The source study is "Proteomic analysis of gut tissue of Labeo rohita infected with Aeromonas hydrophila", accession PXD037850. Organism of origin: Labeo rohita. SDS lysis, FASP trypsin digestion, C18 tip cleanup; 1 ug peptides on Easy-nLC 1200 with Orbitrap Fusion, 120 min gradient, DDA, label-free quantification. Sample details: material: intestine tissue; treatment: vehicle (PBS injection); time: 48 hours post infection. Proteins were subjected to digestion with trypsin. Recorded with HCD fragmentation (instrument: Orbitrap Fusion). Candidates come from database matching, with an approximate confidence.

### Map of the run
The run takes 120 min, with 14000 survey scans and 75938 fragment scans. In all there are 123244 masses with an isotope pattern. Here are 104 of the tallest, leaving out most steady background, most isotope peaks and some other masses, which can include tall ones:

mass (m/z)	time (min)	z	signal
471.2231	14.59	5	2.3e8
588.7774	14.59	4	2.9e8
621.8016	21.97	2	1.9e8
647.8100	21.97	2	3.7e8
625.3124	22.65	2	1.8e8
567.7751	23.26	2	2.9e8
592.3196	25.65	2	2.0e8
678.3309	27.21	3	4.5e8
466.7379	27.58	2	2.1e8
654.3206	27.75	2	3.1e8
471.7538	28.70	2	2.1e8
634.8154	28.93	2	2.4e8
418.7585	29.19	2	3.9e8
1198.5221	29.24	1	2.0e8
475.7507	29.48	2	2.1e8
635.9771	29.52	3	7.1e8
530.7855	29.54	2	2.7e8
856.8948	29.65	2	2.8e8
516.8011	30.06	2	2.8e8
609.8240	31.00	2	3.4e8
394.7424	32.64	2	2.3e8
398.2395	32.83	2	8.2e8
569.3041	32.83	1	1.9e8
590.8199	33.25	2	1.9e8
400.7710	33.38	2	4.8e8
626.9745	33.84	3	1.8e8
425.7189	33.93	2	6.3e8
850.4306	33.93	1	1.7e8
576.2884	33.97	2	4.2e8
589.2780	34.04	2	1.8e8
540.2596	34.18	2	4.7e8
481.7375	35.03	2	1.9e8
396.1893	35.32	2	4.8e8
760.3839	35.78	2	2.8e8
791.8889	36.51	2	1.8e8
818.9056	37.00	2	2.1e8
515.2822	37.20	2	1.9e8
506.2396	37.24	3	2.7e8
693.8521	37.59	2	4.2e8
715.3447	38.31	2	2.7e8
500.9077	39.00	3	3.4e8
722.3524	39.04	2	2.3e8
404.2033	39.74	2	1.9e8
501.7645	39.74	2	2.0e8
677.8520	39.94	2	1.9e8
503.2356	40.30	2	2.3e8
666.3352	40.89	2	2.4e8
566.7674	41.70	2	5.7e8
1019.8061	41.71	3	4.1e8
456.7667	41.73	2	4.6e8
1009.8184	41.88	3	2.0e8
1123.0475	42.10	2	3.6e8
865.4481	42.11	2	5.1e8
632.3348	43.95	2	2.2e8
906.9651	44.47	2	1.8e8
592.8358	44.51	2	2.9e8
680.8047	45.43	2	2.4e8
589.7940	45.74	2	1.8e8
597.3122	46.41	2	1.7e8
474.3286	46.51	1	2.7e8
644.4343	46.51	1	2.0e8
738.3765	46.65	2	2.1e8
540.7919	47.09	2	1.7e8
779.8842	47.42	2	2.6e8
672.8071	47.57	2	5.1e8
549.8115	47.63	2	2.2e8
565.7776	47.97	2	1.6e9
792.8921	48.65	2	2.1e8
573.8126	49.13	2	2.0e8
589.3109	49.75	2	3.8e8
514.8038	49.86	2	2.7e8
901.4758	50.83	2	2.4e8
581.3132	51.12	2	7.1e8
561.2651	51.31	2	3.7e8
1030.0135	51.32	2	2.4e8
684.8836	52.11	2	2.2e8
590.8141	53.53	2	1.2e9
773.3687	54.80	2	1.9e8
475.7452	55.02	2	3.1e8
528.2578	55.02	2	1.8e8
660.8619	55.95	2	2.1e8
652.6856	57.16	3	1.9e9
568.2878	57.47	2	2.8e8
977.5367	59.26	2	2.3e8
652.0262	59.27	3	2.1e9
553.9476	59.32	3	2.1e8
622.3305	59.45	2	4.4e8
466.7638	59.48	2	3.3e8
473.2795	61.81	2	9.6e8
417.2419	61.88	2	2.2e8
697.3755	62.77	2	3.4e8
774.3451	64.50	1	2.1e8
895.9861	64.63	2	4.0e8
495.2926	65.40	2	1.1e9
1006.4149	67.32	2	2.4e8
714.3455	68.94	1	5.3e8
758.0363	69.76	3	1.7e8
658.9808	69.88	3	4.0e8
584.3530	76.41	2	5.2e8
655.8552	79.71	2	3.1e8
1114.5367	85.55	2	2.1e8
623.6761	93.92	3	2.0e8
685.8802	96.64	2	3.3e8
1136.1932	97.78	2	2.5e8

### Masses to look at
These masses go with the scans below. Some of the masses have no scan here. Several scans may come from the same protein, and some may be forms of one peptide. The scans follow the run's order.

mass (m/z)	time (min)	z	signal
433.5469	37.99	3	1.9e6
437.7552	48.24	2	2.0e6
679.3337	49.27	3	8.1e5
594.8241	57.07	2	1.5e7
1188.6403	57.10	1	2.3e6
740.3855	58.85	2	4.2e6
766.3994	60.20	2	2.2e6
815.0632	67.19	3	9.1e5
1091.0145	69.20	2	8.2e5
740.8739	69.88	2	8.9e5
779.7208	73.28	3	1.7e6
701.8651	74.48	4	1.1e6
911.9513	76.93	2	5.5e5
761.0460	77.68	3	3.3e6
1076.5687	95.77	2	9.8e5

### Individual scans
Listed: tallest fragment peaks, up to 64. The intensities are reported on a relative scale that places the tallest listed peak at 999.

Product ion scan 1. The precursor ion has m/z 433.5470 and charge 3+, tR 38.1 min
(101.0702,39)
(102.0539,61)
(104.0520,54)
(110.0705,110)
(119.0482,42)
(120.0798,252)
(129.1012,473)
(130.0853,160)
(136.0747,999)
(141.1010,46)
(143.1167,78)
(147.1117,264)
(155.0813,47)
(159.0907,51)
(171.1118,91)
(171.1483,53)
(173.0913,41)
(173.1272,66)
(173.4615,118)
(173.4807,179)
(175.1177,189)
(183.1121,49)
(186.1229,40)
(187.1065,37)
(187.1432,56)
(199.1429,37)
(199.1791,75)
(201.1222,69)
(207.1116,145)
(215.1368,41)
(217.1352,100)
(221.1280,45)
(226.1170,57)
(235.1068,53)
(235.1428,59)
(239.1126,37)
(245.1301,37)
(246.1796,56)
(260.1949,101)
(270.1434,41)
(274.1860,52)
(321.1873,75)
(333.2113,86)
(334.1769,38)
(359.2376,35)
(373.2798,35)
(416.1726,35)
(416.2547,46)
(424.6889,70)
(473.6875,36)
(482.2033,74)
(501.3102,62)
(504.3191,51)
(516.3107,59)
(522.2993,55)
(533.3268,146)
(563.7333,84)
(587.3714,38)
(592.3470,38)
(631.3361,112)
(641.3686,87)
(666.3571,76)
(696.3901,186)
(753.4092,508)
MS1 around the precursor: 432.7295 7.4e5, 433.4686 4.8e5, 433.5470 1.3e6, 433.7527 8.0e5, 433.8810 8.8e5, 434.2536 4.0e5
Peak labels: none made
Top candidate: unassigned

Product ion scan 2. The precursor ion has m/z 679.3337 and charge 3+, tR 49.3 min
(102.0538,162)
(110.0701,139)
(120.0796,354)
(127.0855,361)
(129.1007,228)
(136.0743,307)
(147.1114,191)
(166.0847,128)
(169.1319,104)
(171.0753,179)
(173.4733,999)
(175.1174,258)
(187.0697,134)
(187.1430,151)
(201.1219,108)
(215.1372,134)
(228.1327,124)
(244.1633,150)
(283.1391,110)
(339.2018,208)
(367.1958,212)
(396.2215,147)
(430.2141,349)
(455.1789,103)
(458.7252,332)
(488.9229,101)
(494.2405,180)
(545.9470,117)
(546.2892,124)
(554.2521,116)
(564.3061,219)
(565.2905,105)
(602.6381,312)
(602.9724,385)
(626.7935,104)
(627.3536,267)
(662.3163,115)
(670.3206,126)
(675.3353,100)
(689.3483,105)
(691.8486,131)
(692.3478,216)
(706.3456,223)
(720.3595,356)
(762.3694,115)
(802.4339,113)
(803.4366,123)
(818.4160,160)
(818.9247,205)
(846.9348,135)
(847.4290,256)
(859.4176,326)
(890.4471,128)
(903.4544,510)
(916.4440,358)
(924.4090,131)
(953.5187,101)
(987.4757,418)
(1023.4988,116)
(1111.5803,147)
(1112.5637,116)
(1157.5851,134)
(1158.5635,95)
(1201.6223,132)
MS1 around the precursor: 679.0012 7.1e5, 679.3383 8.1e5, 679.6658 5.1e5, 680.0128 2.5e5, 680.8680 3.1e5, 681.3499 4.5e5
Peak labels: none made
Top candidate: no reliable match

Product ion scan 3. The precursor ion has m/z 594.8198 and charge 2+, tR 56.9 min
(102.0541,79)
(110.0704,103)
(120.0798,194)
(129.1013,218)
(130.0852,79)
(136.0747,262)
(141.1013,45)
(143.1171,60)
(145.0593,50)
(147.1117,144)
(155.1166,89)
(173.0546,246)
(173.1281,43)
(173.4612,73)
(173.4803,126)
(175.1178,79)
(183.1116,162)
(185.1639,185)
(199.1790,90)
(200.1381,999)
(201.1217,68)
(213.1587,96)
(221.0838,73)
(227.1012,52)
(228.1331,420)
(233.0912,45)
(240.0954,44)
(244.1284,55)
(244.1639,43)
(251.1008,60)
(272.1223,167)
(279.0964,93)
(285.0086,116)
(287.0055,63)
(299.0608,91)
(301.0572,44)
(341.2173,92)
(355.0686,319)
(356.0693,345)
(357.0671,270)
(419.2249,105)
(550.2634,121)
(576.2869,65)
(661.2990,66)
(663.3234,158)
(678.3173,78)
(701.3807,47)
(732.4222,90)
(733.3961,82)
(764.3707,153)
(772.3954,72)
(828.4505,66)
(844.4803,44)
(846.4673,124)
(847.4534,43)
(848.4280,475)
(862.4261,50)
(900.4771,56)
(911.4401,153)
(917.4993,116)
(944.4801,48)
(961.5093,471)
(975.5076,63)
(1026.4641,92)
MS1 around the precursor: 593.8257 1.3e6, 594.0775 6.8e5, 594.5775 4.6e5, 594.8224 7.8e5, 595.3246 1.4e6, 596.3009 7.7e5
Peak labels:
147.1117: y1
419.2249: y4
550.2634: y5
678.3173: y6
848.4280: y8
961.5093: y9
228.1331: b2
341.2173: b3
129.1013: y1-H2O
130.0852: y1-NH3
244.1284: y2-NH3
661.2990: y6-NH3
944.4801: y9-NH3
200.1381: a2
Top candidate: NIIGLQMGTNK
ID confidence: 90%
From: Calponin (ROHU_015383, A0A498NNX2)

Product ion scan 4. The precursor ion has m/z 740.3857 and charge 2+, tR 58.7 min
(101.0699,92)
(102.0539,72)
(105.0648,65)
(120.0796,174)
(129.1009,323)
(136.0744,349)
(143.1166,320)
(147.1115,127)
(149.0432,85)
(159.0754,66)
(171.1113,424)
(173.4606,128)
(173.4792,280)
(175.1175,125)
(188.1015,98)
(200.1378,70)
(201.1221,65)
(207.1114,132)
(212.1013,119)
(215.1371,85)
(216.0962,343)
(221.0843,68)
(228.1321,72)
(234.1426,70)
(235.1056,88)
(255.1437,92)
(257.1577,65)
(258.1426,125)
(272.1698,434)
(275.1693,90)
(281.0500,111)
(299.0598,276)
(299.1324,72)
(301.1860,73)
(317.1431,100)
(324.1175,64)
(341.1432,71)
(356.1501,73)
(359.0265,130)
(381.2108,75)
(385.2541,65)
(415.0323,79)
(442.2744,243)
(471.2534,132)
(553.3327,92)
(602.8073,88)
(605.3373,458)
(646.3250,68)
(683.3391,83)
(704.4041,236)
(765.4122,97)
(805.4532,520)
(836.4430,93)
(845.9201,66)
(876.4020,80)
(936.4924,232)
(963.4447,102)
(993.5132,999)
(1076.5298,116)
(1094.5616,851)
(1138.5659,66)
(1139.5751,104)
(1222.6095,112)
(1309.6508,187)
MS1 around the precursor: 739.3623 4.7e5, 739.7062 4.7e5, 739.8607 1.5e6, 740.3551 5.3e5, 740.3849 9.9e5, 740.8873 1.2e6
Peak labels:
175.1175: y1
272.1698: y2
385.2541: y3
442.2744: y4
605.3373: y5
704.4041: y6
805.4532: y7
936.4924: y8
993.5132: y9
1094.5616: y10
1222.6095: y11
1309.6508: y12
171.1113: b2
258.1426: b3
255.1437: y2-NH3
602.8073: y11-H2O 2+
646.3250: y12-H2O 2+
143.1166: a2
159.0754: internal AS
188.1015: internal SQ-CO
201.1221: internal TV
216.0962: internal SQ
299.1324: internal SQT-H2O
317.1431: internal SQT
101.0699: imm. Q
136.0744: imm. Y
Top candidate: VASQTGMTVYGLPR
ID confidence: 99%
From: Calponin (ROHU_015383, A0A498NNX2)

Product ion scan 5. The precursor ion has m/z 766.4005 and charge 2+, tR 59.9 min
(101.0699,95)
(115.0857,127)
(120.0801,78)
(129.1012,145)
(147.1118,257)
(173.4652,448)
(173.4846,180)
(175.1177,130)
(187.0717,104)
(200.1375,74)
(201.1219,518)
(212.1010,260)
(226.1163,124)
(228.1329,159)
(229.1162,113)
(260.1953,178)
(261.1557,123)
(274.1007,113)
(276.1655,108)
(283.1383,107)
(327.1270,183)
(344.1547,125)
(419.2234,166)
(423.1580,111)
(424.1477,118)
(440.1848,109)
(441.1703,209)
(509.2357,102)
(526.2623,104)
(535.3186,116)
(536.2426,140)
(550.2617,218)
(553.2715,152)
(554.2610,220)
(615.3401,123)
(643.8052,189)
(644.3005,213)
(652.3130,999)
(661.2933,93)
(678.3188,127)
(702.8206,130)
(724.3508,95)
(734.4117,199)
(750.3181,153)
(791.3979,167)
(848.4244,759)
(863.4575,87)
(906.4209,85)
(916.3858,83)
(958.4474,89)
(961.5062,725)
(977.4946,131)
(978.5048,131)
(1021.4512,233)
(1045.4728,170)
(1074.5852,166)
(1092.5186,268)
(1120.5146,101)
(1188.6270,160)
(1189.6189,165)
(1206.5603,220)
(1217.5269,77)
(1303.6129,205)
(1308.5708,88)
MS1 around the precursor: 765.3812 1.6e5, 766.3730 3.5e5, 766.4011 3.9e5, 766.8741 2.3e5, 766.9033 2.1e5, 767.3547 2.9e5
Relative to scan 3, this peptide measures about 343.16 Da heavier. The peaks in common include that scan's y1, y4, y5, y6, y8 and y9.
Peak labels:
147.1118: y1
261.1557: y2
419.2234: y4
550.2617: y5
678.3188: y6
791.3979: y7
848.4244: y8
961.5062: y9
1074.5852: y10
1189.6189: y11
187.0717: b2
129.1012: y1-H2O
661.2933: y6-NH3
440.1848: b4-H2O
441.1703: b4-NH3
553.2715: b5-H2O
724.3508: b7-NH3
101.0699: imm. Q
Top candidate: EGRN(deam)IIGLQMGTNK
ID confidence: 90%
From: Calponin (ROHU_015383, A0A498NNX2)

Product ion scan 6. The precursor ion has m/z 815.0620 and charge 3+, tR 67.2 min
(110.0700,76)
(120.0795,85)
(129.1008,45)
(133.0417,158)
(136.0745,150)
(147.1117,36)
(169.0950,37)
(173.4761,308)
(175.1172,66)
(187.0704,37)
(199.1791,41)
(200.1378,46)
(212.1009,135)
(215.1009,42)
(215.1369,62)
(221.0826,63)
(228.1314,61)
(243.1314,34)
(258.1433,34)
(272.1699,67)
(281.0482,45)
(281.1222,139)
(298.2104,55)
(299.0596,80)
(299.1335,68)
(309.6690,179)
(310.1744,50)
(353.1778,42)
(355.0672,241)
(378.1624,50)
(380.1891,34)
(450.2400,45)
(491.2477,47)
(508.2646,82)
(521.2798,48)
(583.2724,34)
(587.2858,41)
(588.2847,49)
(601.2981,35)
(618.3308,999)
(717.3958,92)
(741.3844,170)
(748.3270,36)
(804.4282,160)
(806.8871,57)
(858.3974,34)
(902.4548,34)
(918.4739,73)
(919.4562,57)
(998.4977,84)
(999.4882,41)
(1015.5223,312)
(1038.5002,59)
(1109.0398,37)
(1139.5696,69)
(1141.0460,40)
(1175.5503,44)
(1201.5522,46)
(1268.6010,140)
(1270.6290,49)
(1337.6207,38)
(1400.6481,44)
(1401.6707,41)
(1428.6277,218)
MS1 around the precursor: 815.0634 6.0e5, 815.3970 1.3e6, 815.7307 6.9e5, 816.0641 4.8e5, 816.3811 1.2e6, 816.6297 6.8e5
Peak labels:
175.1172: y1
450.2400: y3
521.2798: y4
618.3308: y5
309.6690: y5 2+
717.3958: y6
804.4282: y7
918.4739: y8
1015.5223: y9
508.2646: y9 2+
1175.5503: y10
588.2847: y10 2+
215.1009: b2
378.1624: b3
491.2477: b4
741.3844: b6
1139.5696: b10
1268.6010: b11
1428.6277: b12
601.2981: y5-NH3
998.4977: y9-NH3
169.0950: internal PA
212.1009: internal PN
281.1222: internal PNS-H2O
299.1335: internal PNS
110.0700: imm. H
120.0795: imm. F
133.0417: imm. C(cam)
136.0745: imm. Y
Top candidate: VDYLLHPTAEEC(cam)PNSVPAFQR
ID confidence: 99%
From: N(G),N(G)-dimethylarginine dimethylaminohydrolase 2-like protein (ROHU_027150, A0A498MD47)

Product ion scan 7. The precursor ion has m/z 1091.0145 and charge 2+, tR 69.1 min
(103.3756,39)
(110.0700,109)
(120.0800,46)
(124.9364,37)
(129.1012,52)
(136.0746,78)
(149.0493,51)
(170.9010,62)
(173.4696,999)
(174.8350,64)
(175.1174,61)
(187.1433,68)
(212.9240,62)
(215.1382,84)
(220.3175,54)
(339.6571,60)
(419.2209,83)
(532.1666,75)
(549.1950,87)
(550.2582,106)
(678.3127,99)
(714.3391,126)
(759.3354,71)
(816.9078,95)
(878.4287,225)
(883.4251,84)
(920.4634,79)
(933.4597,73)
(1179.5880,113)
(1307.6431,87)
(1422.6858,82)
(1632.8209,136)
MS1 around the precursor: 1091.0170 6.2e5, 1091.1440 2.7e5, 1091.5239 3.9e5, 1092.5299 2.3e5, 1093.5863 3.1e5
Peak labels:
419.2209: y4
550.2582: y5
678.3127: y6
878.4287: y8
1179.5880: y11
1307.6431: y12
1422.6858: y13
1632.8209: y15
816.9078: y15 2+
549.1950: b5
759.3354: b7
129.1012: y1-H2O
532.1666: b5-NH3
Top candidate: TGM(ox)ENPLDQSTISLQMGTNK
ID confidence: 90%
From: Calponin (ROHU_015383, A0A498NNX2)

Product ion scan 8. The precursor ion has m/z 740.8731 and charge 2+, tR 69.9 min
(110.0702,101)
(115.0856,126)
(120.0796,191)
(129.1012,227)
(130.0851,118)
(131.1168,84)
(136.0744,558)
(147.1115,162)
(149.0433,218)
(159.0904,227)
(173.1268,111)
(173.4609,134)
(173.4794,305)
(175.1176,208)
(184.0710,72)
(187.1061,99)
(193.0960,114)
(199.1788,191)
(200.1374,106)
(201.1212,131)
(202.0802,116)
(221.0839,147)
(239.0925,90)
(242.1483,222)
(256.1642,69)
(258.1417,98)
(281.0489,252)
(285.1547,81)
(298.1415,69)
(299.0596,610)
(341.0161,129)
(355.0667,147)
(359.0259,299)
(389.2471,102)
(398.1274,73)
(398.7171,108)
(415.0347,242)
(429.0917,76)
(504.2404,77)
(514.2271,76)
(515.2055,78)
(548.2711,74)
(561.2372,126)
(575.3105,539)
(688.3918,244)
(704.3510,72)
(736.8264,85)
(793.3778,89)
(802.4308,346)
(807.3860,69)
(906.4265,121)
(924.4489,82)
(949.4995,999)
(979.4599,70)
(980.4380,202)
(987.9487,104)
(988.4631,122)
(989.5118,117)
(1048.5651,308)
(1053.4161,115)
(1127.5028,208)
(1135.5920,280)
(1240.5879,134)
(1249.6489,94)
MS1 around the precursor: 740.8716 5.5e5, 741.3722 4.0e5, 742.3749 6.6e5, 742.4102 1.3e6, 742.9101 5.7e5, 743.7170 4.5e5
Peak labels:
175.1176: y1
389.2471: y3
575.3105: y5
688.3918: y6
802.4308: y7
949.4995: y8
1048.5651: y9
1135.5920: y10
1249.6489: y11
906.4265: b9
514.2271: b6-H2O
515.2055: b6-NH3
285.1547: internal NLG
120.0796: imm. F
Top candidate: GSSNSVFNLGEITR
ID confidence: 99%
From: Solute carrier family 22 member 18 (H4Q32_001413, A0ABQ8MJ07)

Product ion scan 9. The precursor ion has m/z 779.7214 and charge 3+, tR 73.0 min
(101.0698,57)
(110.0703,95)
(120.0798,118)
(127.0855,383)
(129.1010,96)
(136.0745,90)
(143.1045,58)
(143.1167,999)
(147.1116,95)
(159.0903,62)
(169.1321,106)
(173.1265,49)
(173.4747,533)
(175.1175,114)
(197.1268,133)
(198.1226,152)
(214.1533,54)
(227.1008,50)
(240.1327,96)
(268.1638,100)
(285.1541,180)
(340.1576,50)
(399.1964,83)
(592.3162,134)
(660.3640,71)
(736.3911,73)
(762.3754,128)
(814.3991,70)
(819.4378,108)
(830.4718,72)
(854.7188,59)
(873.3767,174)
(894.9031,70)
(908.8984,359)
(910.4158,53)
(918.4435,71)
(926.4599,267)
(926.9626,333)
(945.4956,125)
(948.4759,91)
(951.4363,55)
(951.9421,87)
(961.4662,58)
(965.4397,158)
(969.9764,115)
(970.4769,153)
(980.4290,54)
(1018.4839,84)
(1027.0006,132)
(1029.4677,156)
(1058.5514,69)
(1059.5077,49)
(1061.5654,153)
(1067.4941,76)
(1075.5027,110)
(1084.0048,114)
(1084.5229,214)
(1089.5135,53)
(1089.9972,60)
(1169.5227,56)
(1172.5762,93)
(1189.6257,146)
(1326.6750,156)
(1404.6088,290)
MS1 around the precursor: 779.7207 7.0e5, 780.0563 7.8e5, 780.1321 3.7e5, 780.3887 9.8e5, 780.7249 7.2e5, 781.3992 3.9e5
Peak labels:
175.1175: y1
592.3162: y5
819.4378: y7
948.4759: y8
1061.5654: y9
1189.6257: y10
1326.6750: y11
926.4599: y15 2+
969.9764: y16 2+
1027.0006: y17 2+
285.1541: b2
399.1964: b3
961.4662: y16-NH3 2+
1018.4839: y17-NH3 2+
1075.5027: y18-NH3 2+
143.1167: a1
340.1576: internal PQN
101.0698: imm. Q
110.0703: imm. H
120.0798: imm. F
159.0903: imm. W
926.9626: y15 2+ 13C
970.4769: y16 2+ 13C
Top candidate: (cam)-INNSPQNWHQLENIGNFVR
ID confidence: 70%
Lower-ranked matches: another sequence or form, 30%
From: Calponin (ROHU_015383, A0A498NNX2), if the peptide is right

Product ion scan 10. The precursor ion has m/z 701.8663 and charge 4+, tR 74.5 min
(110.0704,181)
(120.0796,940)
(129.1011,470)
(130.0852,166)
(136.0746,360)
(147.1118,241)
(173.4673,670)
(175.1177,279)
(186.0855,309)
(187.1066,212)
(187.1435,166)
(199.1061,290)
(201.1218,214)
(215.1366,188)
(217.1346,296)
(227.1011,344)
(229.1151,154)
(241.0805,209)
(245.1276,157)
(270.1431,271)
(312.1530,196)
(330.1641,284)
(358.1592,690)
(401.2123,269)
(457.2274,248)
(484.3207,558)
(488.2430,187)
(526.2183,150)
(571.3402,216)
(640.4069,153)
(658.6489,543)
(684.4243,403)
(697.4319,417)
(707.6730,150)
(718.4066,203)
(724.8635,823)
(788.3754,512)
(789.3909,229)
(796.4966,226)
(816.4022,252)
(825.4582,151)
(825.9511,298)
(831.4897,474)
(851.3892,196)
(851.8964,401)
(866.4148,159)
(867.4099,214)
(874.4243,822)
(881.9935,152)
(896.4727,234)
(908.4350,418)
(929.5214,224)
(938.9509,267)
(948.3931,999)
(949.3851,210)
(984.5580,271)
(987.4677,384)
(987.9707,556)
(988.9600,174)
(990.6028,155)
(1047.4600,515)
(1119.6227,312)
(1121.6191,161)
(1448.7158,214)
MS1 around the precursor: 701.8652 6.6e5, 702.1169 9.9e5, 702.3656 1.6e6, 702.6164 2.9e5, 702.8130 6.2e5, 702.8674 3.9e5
Peak labels:
175.1177: y1
484.3207: y4
640.4069: y6
697.4319: y7
796.4966: y8
984.5580: y10
1121.6191: y11
1448.7158: y14
724.8635: y14 2+
874.4243: y18 2+
938.9509: y19 2+
987.4677: y20 2+
658.6489: y20 3+
707.6730: y21 3+
571.3402: b5
684.4243: b6
831.4897: b7
312.1530: internal DTI-H2O
330.1641: internal DTI
526.2183: internal PEGGGQ
110.0704: imm. H
120.0796: imm. F
987.9707: y20 2+ 13C
Top candidate: LKDTILFPEGGGQPDDHGMVGGVPVLR
ID confidence: 99%
From: Alanyl-tRNA editing Aarsd1 (ROHU_029733, A0A498LUG3)

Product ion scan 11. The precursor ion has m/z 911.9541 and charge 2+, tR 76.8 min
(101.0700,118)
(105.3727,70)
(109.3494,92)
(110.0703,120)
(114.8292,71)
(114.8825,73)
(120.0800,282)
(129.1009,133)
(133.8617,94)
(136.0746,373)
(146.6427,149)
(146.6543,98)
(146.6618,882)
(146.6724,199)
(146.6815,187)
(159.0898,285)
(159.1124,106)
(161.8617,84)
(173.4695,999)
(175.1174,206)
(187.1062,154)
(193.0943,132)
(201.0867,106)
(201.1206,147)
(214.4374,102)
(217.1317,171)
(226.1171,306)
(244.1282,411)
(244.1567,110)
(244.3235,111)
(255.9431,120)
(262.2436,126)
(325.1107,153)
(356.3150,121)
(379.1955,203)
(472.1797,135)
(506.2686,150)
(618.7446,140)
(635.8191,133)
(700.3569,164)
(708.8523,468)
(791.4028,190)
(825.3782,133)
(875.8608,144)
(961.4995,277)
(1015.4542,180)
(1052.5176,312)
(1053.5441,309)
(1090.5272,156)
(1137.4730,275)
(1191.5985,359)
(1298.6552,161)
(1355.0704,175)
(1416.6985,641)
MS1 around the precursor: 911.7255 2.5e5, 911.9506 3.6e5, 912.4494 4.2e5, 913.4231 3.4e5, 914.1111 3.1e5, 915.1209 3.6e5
Peak labels:
175.1174: y1
506.2686: y4
791.4028: y7
961.4995: y9
1090.5272: y10
1191.5985: y11
1416.6985: y13
708.8523: y13 2+
187.1062: b2
244.1282: b3
700.3569: y13-NH3 2+
226.1171: b3-H2O
1015.4542: b10-NH3
159.1124: a2
101.0700: imm. Q
136.0746: imm. Y
Top candidate: SVGYPQTEGILGDSMLR
ID confidence: 99%
From: NEDD1 isoform X1 (ROHU_007216, A0A498MF04)

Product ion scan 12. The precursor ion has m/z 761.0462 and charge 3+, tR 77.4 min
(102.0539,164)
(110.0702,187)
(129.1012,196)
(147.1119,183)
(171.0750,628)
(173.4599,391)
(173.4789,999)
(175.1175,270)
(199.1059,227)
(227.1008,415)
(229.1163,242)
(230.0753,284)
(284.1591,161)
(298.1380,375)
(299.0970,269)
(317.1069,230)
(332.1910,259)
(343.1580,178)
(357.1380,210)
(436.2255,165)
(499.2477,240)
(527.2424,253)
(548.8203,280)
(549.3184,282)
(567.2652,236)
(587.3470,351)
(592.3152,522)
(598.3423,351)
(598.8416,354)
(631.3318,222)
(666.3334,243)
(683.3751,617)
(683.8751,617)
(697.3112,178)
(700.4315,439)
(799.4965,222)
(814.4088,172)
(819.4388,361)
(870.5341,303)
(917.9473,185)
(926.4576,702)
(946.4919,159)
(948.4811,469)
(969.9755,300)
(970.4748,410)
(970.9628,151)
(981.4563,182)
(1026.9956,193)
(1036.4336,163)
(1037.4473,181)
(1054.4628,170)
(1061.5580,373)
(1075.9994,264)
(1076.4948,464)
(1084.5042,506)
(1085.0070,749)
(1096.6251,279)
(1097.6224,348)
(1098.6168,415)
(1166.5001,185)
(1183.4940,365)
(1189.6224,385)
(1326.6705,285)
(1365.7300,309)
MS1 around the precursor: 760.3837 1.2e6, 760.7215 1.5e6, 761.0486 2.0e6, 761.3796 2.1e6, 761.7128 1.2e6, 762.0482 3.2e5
Peak labels:
175.1175: y1
592.3152: y5
819.4388: y7
948.4811: y8
1061.5580: y9
1189.6224: y10
1326.6705: y11
926.4576: y15 2+
969.9755: y16 2+
1026.9956: y17 2+
1084.5042: y18 2+
229.1163: b2
343.1580: b3
527.2424: b5
917.9473: y15-NH3 2+
1075.9994: y18-NH3 2+
499.2477: a5
299.0970: internal N(deam)NS-H2O
317.1069: internal N(deam)NS
102.0539: imm. E
110.0702: imm. H
970.4748: y16 2+ 13C
1076.4948: y18-NH3 2+ 13C
1085.0070: y18 2+ 13C
Top candidate: IN(deam)NSPQNWHQLENIGNFVR
ID confidence: 90%
From: Calponin (ROHU_015383, A0A498NNX2)

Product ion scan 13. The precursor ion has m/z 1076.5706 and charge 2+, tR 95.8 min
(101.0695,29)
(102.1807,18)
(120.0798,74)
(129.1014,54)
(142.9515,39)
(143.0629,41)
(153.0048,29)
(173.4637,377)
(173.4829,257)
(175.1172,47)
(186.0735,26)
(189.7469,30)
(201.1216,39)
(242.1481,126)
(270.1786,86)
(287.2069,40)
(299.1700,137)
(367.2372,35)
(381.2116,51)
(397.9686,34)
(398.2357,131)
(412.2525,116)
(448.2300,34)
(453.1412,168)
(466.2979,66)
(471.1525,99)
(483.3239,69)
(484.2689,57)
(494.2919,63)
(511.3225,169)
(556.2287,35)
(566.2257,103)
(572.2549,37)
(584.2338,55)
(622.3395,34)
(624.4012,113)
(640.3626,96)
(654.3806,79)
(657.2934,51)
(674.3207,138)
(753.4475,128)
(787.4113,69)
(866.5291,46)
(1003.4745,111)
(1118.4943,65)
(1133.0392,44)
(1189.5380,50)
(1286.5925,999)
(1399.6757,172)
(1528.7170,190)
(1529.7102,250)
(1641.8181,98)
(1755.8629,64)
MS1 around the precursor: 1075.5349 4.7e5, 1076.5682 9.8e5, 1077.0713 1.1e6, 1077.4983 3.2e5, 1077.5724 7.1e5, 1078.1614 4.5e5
Peak labels:
175.1172: y1
448.2300: y3
674.3207: y5
787.4113: y6
1003.4745: y8
1118.4943: y9
1189.5380: y10
1286.5925: y11
1399.6757: y12
1528.7170: y13
1641.8181: y14
270.1786: b3
398.2357: b4
511.3225: b5
624.4012: b6
753.4475: b7
866.5291: b8
657.2934: y5-NH3
381.2116: b4-NH3
494.2919: b5-NH3
129.1014: a2
483.3239: a5
242.1481: internal LQ
299.1700: internal GLQ
412.2525: internal GLQL
101.0695: imm. Q
1529.7102: y13 13C
Top candidate: VGLQLIEIPADSELPESWR
ID confidence: 99%
From: N(G),N(G)-dimethylarginine dimethylaminohydrolase 2-like protein (ROHU_027150, A0A498MD47)

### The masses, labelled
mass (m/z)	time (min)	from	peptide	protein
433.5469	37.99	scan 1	unknown	-
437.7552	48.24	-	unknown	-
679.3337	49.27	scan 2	unknown	-
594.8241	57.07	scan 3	NIIGLQMGTNK	Calponin (A0A498NNX2)
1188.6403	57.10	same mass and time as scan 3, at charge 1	NIIGLQMGTNK	Calponin (A0A498NNX2)
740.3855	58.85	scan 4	VASQTGMTVYGLPR	Calponin (A0A498NNX2)
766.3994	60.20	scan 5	EGRN(deam)IIGLQMGTNK	Calponin (A0A498NNX2)
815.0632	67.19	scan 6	VDYLLHPTAEEC(cam)PNSVPAFQR	N(G),N(G)-dimethylarginine dimethylaminohydrolase 2-like protein (A0A498MD47)
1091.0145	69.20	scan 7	TGM(ox)ENPLDQSTISLQMGTNK	Calponin (A0A498NNX2)
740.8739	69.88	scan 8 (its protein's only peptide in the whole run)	GSSNSVFNLGEITR	Solute carrier family 22 member 18 (A0ABQ8MJ07) (rests on one peptide)
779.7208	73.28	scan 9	(cam)-INNSPQNWHQLENIGNFVR (uncertain)	Calponin (A0A498NNX2), if the peptide is right
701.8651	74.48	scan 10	LKDTILFPEGGGQPDDHGMVGGVPVLR	Alanyl-tRNA editing Aarsd1 (A0A498LUG3)
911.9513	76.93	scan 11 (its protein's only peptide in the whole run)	SVGYPQTEGILGDSMLR	NEDD1 isoform X1 (A0A498MF04) (rests on one peptide)
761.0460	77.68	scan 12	IN(deam)NSPQNWHQLENIGNFVR	Calponin (A0A498NNX2)
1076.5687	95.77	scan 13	VGLQLIEIPADSELPESWR	N(G),N(G)-dimethylarginine dimethylaminohydrolase 2-like protein (A0A498MD47)

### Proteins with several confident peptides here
- Scans 3, 4, 5, 7 and 12: 5 peptides of Calponin (ROHU_015383, A0A498NNX2). These scans cover residues 74-92, 308-321, 342-361 and 401-414 of its 444 residues. Scan 9 may belong here too.
- Scans 6 and 13: 2 peptides of N(G),N(G)-dimethylarginine dimethylaminohydrolase 2-like protein (ROHU_027150, A0A498MD47). These scans cover residues 54-72 and 232-252 of its 286 residues.